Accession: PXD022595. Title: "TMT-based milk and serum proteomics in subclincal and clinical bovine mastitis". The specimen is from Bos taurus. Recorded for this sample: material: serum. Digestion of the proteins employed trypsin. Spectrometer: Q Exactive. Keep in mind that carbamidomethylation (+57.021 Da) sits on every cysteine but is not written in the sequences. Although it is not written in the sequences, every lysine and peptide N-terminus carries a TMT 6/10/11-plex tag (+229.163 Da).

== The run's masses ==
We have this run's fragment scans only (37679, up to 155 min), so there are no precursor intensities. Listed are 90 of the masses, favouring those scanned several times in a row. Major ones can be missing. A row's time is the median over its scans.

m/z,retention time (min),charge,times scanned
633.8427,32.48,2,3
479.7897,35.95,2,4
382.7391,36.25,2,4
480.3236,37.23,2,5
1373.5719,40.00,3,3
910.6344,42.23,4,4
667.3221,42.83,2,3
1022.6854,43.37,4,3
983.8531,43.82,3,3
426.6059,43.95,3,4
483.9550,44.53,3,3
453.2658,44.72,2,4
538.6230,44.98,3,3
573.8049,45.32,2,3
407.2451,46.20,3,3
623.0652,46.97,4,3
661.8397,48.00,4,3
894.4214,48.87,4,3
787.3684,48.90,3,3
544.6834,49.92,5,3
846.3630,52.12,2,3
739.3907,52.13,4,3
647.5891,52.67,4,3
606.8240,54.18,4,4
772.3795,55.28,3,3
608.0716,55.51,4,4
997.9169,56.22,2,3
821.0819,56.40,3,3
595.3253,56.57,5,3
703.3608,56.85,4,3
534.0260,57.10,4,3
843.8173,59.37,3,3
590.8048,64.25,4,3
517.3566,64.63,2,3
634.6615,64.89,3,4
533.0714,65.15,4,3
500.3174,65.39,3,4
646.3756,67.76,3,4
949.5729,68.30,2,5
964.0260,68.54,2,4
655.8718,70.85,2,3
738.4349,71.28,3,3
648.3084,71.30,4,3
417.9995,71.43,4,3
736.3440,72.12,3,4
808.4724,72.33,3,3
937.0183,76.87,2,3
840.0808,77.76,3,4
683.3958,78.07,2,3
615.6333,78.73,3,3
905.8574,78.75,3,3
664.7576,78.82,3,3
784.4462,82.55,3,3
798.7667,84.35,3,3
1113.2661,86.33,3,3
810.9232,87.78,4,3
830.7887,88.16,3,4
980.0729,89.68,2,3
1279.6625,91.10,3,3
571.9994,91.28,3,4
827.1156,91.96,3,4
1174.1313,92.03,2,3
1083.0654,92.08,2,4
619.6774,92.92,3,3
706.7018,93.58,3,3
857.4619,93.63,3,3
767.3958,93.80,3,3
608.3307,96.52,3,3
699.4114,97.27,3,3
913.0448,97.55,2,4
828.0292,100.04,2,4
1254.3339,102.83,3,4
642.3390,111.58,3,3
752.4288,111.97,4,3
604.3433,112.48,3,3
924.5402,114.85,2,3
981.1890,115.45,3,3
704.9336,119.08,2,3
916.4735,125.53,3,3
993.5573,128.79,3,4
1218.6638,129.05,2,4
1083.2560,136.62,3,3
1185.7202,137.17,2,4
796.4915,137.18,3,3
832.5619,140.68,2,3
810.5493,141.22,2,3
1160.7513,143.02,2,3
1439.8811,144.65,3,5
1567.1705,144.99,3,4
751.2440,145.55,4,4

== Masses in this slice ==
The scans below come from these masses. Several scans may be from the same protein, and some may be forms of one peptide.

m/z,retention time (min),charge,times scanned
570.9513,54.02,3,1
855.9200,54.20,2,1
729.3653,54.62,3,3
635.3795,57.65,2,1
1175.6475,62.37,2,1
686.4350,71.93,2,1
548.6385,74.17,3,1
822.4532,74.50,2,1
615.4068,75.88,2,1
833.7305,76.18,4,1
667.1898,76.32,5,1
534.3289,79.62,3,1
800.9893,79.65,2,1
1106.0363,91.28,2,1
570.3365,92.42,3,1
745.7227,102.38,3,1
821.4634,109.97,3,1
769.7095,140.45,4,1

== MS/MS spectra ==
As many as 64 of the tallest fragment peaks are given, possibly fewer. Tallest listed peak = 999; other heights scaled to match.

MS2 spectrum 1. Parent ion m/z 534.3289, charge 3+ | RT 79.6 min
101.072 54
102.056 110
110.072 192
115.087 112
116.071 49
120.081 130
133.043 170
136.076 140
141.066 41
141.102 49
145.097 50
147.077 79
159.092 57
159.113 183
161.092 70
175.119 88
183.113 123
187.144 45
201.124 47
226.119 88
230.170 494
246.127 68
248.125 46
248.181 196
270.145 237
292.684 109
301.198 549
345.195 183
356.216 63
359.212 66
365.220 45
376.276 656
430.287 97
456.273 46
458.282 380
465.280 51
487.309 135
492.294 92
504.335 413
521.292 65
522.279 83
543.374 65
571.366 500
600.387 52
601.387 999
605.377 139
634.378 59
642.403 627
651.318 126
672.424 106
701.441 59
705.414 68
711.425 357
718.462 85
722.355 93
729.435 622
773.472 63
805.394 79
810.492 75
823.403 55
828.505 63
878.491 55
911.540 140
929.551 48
Rank 1: DLLASVTAPQK (near certain)
Peaks accounted for: 376.276 y_1, 504.335 y_2, 601.387 y_3, 301.198 y_3++, 672.424 y_4, 773.472 y_5, 345.195 b_1, 458.282 b_2, 571.366 b_3, 642.403 b_4, 729.435 b_5, 828.505 b_6, 929.551 b_7, 487.309 y_2-NH3, 292.684 y_3-NH3++, 711.425 b_5-H2O, 810.492 b_6-H2O, 911.540 b_7-H2O, 430.287 a_2, 543.374 a_3, 701.441 a_5, 183.113 int(VT-H2O), 201.124 int(VT), 226.119 int(PQ), 270.145 int(TAP), 101.072 imm. Q, 230.170 whole tag

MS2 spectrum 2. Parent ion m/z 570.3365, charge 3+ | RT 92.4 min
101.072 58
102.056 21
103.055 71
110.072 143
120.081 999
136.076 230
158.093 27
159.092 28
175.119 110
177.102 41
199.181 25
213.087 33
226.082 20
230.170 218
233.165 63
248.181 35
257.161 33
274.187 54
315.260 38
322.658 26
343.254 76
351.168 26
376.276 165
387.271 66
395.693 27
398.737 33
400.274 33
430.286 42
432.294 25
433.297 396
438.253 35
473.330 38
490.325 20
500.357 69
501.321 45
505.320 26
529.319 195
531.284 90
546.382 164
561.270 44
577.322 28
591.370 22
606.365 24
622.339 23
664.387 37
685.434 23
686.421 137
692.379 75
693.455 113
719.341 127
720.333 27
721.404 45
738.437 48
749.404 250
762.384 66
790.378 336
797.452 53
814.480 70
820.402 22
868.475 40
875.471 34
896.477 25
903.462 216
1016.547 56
Rank 1: DTDTGALLFIGK (near certain)
Peaks accounted for: 376.276 y_1, 433.297 y_2, 546.382 y_3, 693.455 y_4, 561.270 b_3, 719.341 b_5, 790.378 b_6, 903.462 b_7, 1016.547 b_8, 762.384 a_6, 875.471 a_7, 120.081 imm. F, 230.170 whole tag

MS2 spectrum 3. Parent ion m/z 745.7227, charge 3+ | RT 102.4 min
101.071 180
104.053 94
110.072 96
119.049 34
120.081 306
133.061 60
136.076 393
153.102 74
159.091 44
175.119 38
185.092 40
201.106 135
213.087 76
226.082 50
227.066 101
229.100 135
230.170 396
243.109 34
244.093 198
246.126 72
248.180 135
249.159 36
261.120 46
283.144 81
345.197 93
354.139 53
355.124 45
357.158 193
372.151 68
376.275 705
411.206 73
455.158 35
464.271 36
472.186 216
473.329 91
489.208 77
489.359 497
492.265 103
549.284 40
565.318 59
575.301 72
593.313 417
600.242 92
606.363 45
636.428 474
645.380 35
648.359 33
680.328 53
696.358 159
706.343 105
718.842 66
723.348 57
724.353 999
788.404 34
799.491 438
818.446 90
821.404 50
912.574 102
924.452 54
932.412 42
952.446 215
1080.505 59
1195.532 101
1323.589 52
Rank 1: DFTMPMQDQLYFIK (near certain)
Peaks accounted for: 376.275 y_1, 489.359 y_2, 636.428 y_3, 799.491 y_4, 912.574 y_5, 345.197 b_1, 492.265 b_2, 593.313 b_3, 724.353 b_4, 821.404 b_5, 952.446 b_6, 1080.505 b_7, 1195.532 b_8, 1323.589 b_9, 575.301 b_3-H2O, 706.343 b_4-H2O, 464.271 a_2, 565.318 a_3, 696.358 a_4, 924.452 a_6, 201.106 int(MP-CO), 229.100 int(MP), 244.093 int(QD), 357.158 int(PMQ), 372.151 int(QDQ), 472.186 int(PMQD), 600.242 int(PMQDQ), 101.071 imm. Q, 104.053 imm. M, 120.081 imm. F, 136.076 imm. Y, 230.170 whole tag

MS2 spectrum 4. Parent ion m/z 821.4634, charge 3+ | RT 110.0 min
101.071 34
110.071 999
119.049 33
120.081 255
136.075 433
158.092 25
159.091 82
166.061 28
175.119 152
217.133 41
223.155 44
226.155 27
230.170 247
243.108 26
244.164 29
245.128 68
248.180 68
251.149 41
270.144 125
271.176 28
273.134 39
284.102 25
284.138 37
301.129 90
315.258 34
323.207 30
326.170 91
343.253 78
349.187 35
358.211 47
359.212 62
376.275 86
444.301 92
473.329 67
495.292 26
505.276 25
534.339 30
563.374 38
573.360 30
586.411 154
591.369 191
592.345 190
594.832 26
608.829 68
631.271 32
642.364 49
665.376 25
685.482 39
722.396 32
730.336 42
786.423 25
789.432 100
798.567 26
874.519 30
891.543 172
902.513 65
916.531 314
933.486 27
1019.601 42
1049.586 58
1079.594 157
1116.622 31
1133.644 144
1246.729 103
Rank 1: LTFPLDYHLNQPFIFVLR (near certain)
Peaks accounted for: 175.119 y_1, 534.339 y_4, 891.543 y_7, 1019.601 y_8, 1133.644 y_9, 1246.729 y_10, 343.253 b_1, 444.301 b_2, 591.369 b_3, 916.531 b_6, 1079.594 b_7, 608.829 b_8++, 665.376 b_9++, 722.396 b_10++, 786.423 b_11++, 158.092 y_1-NH3, 271.176 y_2-NH3, 874.519 y_7-NH3, 1116.622 y_9-NH3, 573.360 b_3-H2O, 315.258 a_1, 563.374 a_3, 217.133 int(FP-CO), 223.155 int(HL-CO), 243.108 int(NQ), 245.128 int(FP), 251.149 int(HL), 273.134 int(YH-CO), 301.129 int(YH), 326.170 int(PLD), 358.211 int(FPL), 505.276 int(PFIF), 101.071 imm. Q, 110.071 imm. H, 120.081 imm. F, 136.075 imm. Y, 230.170 whole tag

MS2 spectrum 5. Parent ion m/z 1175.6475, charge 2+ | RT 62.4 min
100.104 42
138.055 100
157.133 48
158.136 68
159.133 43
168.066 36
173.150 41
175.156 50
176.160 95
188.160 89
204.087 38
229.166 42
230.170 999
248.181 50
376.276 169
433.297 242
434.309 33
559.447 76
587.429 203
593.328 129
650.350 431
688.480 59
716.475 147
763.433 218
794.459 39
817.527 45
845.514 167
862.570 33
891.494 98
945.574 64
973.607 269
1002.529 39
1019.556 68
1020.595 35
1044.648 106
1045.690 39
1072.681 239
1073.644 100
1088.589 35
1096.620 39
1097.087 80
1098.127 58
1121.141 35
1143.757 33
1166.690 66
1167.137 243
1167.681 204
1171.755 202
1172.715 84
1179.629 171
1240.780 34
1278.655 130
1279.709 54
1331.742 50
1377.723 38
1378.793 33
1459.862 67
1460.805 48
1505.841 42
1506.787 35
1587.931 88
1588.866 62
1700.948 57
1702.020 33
Rank 1: KEEQVVCQQLGCGK (near certain)
Peaks accounted for: 376.276 y_1, 433.297 y_2, 593.328 y_3, 650.350 y_4, 763.433 y_5, 891.494 y_6, 1019.556 y_7, 1278.655 y_9, 1377.723 y_10, 587.429 b_1, 716.475 b_2, 845.514 b_3, 1331.742 b_7, 1700.948 b_10, 1002.529 y_7-NH3, 688.480 a_2, 817.527 a_3, 1167.137 parent-NH3++, 230.170 whole tag

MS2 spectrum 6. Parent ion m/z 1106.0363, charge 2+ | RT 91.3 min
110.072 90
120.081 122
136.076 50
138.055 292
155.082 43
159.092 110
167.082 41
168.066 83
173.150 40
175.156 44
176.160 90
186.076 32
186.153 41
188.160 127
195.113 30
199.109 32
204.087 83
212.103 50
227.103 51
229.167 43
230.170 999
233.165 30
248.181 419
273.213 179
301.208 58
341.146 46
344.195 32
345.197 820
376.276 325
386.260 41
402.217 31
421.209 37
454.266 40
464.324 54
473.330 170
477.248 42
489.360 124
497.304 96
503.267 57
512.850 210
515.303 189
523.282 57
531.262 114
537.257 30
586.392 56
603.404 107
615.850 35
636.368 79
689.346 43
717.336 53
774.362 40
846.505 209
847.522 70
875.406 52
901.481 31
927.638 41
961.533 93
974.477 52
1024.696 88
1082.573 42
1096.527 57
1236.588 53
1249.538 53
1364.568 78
Rank 1: N(deam)GEWGTVCDDGWNLK isolated at M+1 (likely)
Peaks accounted for: 376.276 y_1, 489.360 y_2, 603.404 y_3, 846.505 y_5, 961.533 y_6, 1236.588 y_8, 345.197 b_1, 402.217 b_2, 531.262 b_3, 717.336 b_4, 774.362 b_5, 875.406 b_6, 974.477 b_7, 1249.538 b_9, 1364.568 b_10, 503.267 a_3, 689.346 a_4, 1096.527 parent-H2O++, 159.092 imm. W, 230.170 whole tag

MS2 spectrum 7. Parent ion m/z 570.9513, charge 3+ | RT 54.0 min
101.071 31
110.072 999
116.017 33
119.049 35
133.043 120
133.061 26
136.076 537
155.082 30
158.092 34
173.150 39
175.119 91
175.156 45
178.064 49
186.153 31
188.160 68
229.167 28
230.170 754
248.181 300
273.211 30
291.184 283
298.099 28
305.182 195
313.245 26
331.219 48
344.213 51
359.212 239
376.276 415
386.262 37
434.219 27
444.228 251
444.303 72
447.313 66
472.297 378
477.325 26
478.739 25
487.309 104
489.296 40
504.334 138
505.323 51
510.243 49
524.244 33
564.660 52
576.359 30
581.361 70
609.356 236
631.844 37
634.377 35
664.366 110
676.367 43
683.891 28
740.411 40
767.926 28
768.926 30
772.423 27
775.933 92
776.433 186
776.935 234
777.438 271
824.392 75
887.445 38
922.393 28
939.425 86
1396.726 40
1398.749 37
Rank 1: ELHYDCCQK (near certain)
Peaks accounted for: 376.276 y_1, 504.334 y_2, 664.366 y_3, 824.392 y_4, 939.425 y_5, 359.212 b_1, 472.297 b_2, 609.356 b_3, 305.182 b_3++, 772.423 b_4, 887.445 b_5, 444.228 b_5++, 524.244 b_6++, 487.309 y_2-NH3, 922.393 y_5-NH3, 331.219 a_1, 444.303 a_2, 581.361 a_3, 101.071 imm. Q, 110.072 imm. H, 133.043 imm. C(cam), 136.076 imm. Y, 230.170 whole tag

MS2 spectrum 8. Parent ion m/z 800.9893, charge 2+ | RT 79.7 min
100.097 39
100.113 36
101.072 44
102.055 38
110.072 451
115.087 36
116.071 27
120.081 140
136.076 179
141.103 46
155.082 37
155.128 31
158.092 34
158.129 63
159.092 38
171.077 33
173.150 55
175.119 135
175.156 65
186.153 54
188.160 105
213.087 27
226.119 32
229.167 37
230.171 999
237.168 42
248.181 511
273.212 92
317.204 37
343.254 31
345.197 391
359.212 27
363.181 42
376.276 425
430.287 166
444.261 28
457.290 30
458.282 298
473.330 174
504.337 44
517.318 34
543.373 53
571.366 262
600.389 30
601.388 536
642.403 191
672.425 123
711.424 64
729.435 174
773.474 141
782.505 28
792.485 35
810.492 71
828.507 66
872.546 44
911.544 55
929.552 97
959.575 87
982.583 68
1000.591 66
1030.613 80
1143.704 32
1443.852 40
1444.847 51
The same neutral mass as scan 1, in a different charge state and at about the same time. Shared peaks include that scan's b_5, b_6, b_7, y_1, y_2, y_3, y_4 and y_5.
Rank 1: DLLASVTAPQK (near certain)
Peaks accounted for: 376.276 y_1, 504.337 y_2, 601.388 y_3, 672.425 y_4, 773.474 y_5, 872.546 y_6, 959.575 y_7, 1030.613 y_8, 1143.704 y_9, 345.197 b_1, 458.282 b_2, 571.366 b_3, 642.403 b_4, 729.435 b_5, 828.507 b_6, 929.552 b_7, 1000.591 b_8, 711.424 b_5-H2O, 810.492 b_6-H2O, 911.544 b_7-H2O, 982.583 b_8-H2O, 317.204 a_1, 430.287 a_2, 543.373 a_3, 226.119 int(PQ), 101.072 imm. Q, 230.171 whole tag

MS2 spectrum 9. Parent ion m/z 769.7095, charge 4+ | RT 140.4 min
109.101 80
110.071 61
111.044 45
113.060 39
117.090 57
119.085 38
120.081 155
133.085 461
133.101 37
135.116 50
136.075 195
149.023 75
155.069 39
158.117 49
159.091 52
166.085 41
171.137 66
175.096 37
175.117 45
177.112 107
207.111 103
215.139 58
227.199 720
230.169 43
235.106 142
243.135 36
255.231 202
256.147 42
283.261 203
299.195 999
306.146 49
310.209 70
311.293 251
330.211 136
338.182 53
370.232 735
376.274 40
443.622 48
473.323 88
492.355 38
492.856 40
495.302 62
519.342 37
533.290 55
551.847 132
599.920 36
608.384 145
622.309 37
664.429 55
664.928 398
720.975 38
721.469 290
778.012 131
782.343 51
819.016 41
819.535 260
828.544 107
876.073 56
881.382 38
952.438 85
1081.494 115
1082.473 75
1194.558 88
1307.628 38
Rank 1: SVSEKILLLLTLLLEAVCHFYR (near certain)
Peaks accounted for: 175.117 y_1, 338.182 y_2, 622.309 y_4, 782.343 y_5, 952.438 y_7, 1081.494 y_8, 1194.558 y_9, 1307.628 y_10, 495.302 b_5++, 551.847 b_6++, 608.384 b_7++, 664.928 b_8++, 721.469 b_9++, 778.012 b_10++, 828.544 b_11++, 819.535 b_11-H2O++, 876.073 b_12-H2O++, 110.071 imm. H, 120.081 imm. F, 136.075 imm. Y, 230.169 whole tag

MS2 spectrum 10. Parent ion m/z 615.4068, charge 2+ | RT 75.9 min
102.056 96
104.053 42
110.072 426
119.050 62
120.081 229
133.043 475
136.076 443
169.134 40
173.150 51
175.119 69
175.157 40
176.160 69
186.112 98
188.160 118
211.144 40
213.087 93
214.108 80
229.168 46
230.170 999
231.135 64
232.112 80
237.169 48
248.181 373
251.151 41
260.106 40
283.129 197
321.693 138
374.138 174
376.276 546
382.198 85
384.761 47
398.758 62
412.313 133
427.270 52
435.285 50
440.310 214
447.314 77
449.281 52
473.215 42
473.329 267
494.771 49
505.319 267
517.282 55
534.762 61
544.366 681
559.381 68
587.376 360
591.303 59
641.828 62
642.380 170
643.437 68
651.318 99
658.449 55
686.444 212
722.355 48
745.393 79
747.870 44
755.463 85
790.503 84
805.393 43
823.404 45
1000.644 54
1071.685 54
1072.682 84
Rank 1: PIFVPAK (near certain)
Peaks accounted for: 376.276 y_1, 447.314 y_2, 544.366 y_3, 643.437 y_4, 790.503 y_5, 440.310 b_2, 587.376 b_3, 686.444 b_4, 412.313 a_2, 559.381 a_3, 658.449 a_4, 120.081 imm. F, 230.170 whole tag

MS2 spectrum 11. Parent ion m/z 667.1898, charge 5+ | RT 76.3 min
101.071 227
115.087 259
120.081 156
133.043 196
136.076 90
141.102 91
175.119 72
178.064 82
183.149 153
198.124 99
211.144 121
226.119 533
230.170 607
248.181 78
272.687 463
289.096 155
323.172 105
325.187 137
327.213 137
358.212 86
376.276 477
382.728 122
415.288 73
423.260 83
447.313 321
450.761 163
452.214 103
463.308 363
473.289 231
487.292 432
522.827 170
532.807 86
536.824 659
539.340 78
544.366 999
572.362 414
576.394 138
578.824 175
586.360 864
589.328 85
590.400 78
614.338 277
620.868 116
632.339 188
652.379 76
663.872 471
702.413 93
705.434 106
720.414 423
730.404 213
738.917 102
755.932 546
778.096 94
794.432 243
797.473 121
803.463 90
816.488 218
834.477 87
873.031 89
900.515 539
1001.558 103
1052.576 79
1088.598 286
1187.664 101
Relative to scan 10, the neutral mass is about 2102.11 Da heavier. Recurring here: that scan's y_1, y_2 and y_3.
Rank 1: KEEQVVCQQLGCGKPIFVPAK (near certain)
Peaks accounted for: 376.276 y_1, 447.313 y_2, 544.366 y_3, 272.687 y_3++, 816.488 y_11++, 873.031 y_12++, 423.260 b_3++, 487.292 b_4++, 536.824 b_5++, 586.360 b_6++, 730.404 b_8++, 794.432 b_9++, 778.096 b_14+++, 358.212 int(PIF), 632.339 int(GCGK), 101.071 imm. Q, 120.081 imm. F, 133.043 imm. C(cam), 230.170 whole tag

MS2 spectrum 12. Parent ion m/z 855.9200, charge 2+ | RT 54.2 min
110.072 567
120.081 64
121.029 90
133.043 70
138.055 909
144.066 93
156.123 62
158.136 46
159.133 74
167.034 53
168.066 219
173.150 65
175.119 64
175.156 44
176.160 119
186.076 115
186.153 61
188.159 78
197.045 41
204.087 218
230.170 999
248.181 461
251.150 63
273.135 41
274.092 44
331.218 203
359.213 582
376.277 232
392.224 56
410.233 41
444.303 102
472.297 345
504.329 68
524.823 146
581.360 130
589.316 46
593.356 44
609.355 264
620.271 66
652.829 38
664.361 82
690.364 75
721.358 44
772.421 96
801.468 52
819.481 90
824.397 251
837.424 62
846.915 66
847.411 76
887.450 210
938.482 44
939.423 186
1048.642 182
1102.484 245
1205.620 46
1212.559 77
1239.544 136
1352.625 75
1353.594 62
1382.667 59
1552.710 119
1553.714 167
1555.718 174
The same neutral mass as scan 7, in a different charge state and at about the same time. Recurring here: that scan's b_3, b_4, b_5, y_1, y_2, y_3, y_4 and y_5.
Rank 1: ELHYDCCQK (near certain)
Peaks accounted for: 376.277 y_1, 504.329 y_2, 664.361 y_3, 824.397 y_4, 939.423 y_5, 1102.484 y_6, 1239.544 y_7, 620.271 y_7++, 1352.625 y_8, 359.213 b_1, 472.297 b_2, 609.355 b_3, 772.421 b_4, 887.450 b_5, 331.218 a_1, 444.303 a_2, 581.360 a_3, 846.915 parent-H2O++, 847.411 parent-NH3++, 251.150 int(LH), 110.072 imm. H, 133.043 imm. C(cam), 230.170 whole tag

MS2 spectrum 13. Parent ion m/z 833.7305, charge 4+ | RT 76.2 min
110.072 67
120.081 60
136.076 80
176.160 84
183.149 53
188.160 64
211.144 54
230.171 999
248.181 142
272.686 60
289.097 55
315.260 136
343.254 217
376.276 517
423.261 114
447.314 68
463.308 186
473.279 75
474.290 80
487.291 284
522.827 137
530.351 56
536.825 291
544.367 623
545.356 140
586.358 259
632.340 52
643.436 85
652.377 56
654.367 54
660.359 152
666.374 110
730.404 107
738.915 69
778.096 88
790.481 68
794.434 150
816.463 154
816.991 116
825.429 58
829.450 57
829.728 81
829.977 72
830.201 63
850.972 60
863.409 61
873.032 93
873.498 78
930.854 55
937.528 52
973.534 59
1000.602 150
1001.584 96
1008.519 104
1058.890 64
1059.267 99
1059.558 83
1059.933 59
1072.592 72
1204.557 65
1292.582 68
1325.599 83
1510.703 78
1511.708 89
The same neutral mass as scan 11, at another charge and at about the same time. Shared peaks include that scan's b_8++, b_9++, b_14+++, y_1, y_2, y_3, y_3++ and y_12++.
Rank 1: KEEQVVCQQLGCGKPIFVPAK (near certain)
Peaks accounted for: 376.276 y_1, 447.314 y_2, 544.367 y_3, 272.686 y_3++, 643.436 y_4, 873.032 y_12++, 423.261 b_3++, 487.291 b_4++, 536.825 b_5++, 586.358 b_6++, 666.374 b_7++, 730.404 b_8++, 794.434 b_9++, 850.972 b_10++, 778.096 b_14+++, 1072.592 y_15-NH3++, 632.340 int(GCGK), 120.081 imm. F, 230.171 whole tag

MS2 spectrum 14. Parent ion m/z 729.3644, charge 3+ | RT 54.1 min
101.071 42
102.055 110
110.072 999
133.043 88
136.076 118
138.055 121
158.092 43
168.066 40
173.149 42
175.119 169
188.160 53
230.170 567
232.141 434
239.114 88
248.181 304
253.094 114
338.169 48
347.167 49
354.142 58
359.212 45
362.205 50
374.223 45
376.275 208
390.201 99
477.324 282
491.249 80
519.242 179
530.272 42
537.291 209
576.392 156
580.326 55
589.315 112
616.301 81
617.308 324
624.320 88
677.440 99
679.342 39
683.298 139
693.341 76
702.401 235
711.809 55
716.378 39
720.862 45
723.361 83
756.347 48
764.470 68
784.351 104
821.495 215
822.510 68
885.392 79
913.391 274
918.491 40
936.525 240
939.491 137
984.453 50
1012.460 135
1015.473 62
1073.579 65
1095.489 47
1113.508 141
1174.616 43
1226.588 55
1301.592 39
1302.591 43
Rank 1: GSYSCEVTHDGSTVTK (likely)
Peaks accounted for: 376.275 y_1, 477.324 y_2, 576.392 y_3, 677.440 y_4, 764.470 y_5, 821.495 y_6, 936.525 y_7, 1073.579 y_8, 1174.616 y_9, 374.223 b_2, 537.291 b_3, 624.320 b_4, 784.351 b_5, 913.391 b_6, 1012.460 b_7, 1113.508 b_8, 683.298 b_10++, 711.809 b_11++, 1095.489 b_8-H2O, 885.392 a_6, 723.361 parent-H2O+++, 239.114 int(TH), 253.094 int(HD), 354.142 int(THD), 102.055 imm. E, 110.072 imm. H, 133.043 imm. C(cam), 136.076 imm. Y, 230.170 whole tag

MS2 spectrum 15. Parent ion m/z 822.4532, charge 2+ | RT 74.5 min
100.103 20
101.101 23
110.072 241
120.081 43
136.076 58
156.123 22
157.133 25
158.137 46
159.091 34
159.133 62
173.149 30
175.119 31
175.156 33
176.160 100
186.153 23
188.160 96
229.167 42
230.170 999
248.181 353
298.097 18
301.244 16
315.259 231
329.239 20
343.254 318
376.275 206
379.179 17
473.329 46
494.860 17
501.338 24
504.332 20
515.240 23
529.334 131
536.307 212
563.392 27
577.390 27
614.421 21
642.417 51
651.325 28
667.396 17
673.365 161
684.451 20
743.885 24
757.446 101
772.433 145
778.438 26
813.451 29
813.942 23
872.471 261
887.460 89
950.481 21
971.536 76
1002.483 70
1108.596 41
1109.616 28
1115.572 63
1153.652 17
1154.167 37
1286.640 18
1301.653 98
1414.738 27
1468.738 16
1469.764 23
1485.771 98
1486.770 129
Rank 1: IWLDDVHCK (near certain)
Peaks accounted for: 376.275 y_1, 536.307 y_2, 673.365 y_3, 772.433 y_4, 887.460 y_5, 1002.483 y_6, 1115.572 y_7, 1301.653 y_8, 651.325 y_8++, 343.254 b_1, 529.334 b_2, 642.417 b_3, 757.446 b_4, 872.471 b_5, 971.536 b_6, 1108.596 b_7, 315.259 a_1, 501.338 a_2, 614.421 a_3, 813.451 parent-H2O++, 813.942 parent-NH3++, 298.097 int(HC), 110.072 imm. H, 159.091 imm. W, 230.170 whole tag

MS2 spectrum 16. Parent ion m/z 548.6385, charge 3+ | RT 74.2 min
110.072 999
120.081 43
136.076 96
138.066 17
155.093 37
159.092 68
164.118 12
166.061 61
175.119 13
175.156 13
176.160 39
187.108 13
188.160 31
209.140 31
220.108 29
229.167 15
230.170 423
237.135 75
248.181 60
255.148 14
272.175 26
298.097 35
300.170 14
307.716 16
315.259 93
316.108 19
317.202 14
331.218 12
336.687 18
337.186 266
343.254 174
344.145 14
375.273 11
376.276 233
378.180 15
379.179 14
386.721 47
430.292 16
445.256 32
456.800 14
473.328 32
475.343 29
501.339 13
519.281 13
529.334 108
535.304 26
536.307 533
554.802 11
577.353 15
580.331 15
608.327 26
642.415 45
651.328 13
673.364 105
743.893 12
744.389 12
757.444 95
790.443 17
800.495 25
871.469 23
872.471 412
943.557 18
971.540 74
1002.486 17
The same neutral mass as scan 15, at another charge and at about the same time. Shared peaks include that scan's b_4, b_5, b_6, y_1, y_2, y_3, y_6 and y_8++.
Rank 1: IWLDDVHCK (near certain)
Peaks accounted for: 376.276 y_1, 536.307 y_2, 673.364 y_3, 337.186 y_3++, 386.721 y_4++, 1002.486 y_6, 651.328 y_8++, 343.254 b_1, 529.334 b_2, 642.415 b_3, 757.444 b_4, 872.471 b_5, 971.540 b_6, 554.802 b_7++, 519.281 y_2-NH3, 315.259 a_1, 501.339 a_2, 209.140 int(VH-CO), 237.135 int(VH), 272.175 int(WL-CO), 298.097 int(HC), 300.170 int(WL), 344.145 int(LDD), 110.072 imm. H, 159.092 imm. W, 230.170 whole tag

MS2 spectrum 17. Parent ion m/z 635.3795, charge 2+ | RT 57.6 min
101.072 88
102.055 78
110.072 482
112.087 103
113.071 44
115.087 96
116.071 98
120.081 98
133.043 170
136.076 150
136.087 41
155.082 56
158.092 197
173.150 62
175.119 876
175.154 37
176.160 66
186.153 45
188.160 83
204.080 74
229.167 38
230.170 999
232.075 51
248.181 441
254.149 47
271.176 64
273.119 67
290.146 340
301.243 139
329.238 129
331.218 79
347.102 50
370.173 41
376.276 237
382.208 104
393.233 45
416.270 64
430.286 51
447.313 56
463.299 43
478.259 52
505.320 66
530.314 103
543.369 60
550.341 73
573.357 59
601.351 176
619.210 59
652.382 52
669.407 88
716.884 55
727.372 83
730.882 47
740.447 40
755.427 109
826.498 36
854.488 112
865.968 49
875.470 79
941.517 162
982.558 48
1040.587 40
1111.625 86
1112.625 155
Rank 1: VSNAPGVQIR (near certain)
Peaks accounted for: 175.119 y_1, 669.407 y_6, 740.447 y_7, 941.517 y_9, 329.238 b_1, 416.270 b_2, 530.314 b_3, 601.351 b_4, 755.427 b_6, 854.488 b_7, 982.558 b_8, 158.092 y_1-NH3, 271.176 y_2-NH3, 652.382 y_6-NH3, 301.243 a_1, 573.357 a_4, 826.498 a_7, 254.149 int(PGV), 273.119 int(SNA), 370.173 int(SNAP), 382.208 int(PGVQ), 101.072 imm. Q, 112.087 imm. R-NH3, 230.170 whole tag

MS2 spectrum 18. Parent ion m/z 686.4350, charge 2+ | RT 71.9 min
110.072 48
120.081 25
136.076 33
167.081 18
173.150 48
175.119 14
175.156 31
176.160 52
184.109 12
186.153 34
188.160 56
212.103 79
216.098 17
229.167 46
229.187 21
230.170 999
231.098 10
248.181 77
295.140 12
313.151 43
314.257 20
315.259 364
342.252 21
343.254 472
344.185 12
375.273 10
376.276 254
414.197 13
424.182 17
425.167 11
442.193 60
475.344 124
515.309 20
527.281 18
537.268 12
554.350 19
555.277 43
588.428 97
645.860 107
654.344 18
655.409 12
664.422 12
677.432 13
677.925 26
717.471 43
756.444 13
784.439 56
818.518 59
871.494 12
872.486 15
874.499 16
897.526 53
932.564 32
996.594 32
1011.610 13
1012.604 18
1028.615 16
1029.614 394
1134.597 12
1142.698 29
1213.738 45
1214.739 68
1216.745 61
Rank 1: LPNTELVK (near certain)
Peaks accounted for: 376.276 y_1, 475.344 y_2, 588.428 y_3, 717.471 y_4, 818.518 y_5, 932.564 y_6, 1029.614 y_7, 515.309 y_7++, 343.254 b_1, 554.350 b_3, 784.439 b_5, 897.526 b_6, 996.594 b_7, 1011.610 y_7-H2O, 315.259 a_1, 756.444 a_5, 677.432 parent-H2O++, 677.925 parent-NH3++, 184.109 int(PN-CO), 212.103 int(PN), 216.098 int(NT), 231.098 int(TE), 295.140 int(PNT-H2O), 313.151 int(PNT), 442.193 int(PNTE), 555.277 int(PNTEL), 654.344 int(PNTELV), 230.170 whole tag

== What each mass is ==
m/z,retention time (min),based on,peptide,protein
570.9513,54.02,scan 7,ELHYDCCQK,CD59
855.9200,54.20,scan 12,ELHYDCCQK,CD59
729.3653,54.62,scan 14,GSYSCEVTHDGSTVTK (uncertain),-
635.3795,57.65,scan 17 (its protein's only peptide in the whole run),VSNAPGVQIR,LCAT (rests on one peptide)
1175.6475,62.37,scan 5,KEEQVVCQQLGCGK,CD5L
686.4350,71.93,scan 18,LPNTELVK,ApoN
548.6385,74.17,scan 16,IWLDDVHCK,CD5L
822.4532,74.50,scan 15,IWLDDVHCK,CD5L
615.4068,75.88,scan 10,PIFVPAK,CD5L
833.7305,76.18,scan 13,KEEQVVCQQLGCGKPIFVPAK,CD5L
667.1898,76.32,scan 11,KEEQVVCQQLGCGKPIFVPAK,CD5L
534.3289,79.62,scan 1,DLLASVTAPQK,SERPINF1
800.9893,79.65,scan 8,DLLASVTAPQK,SERPINF1
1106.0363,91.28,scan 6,N(deam)GEWGTVCDDGWNLK isolated at M+1 (uncertain),"CD5L, if the peptide is right"
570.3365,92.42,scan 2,DTDTGALLFIGK,SERPINF1
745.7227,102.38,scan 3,DFTMPMQDQLYFIK,ApoN
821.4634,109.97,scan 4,LTFPLDYHLNQPFIFVLR,SERPINF1
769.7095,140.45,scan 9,SVSEKILLLLTLLLEAVCHFYR,CD59

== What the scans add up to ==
- Scans 1, 2, 4 and 8: 3 peptides of Pigment epithelium-derived factor (SERPINF1, Q95121). These scans cover residues 122-132 and 380-409 of its 416 residues.
- Scans 3 and 18: 2 peptides of Ovarian and testicular apolipoprotein N (ApoN, Q68RU0). These scans cover residues 180-187 and 223-236 of its 259 residues.
- Scans 5, 10, 11, 13, 15 and 16: 4 peptides of CD5 molecule like (CD5L, A6QNW7). These scans cover residues 375-395 and 407-415 of its 451 residues. Scan 6 may belong here too.
- Scans 7, 9 and 12: 2 peptides of CD59 glycoprotein (CD59, Q32PA1). These scans cover residues 82-90 and 100-121 of its 121 residues.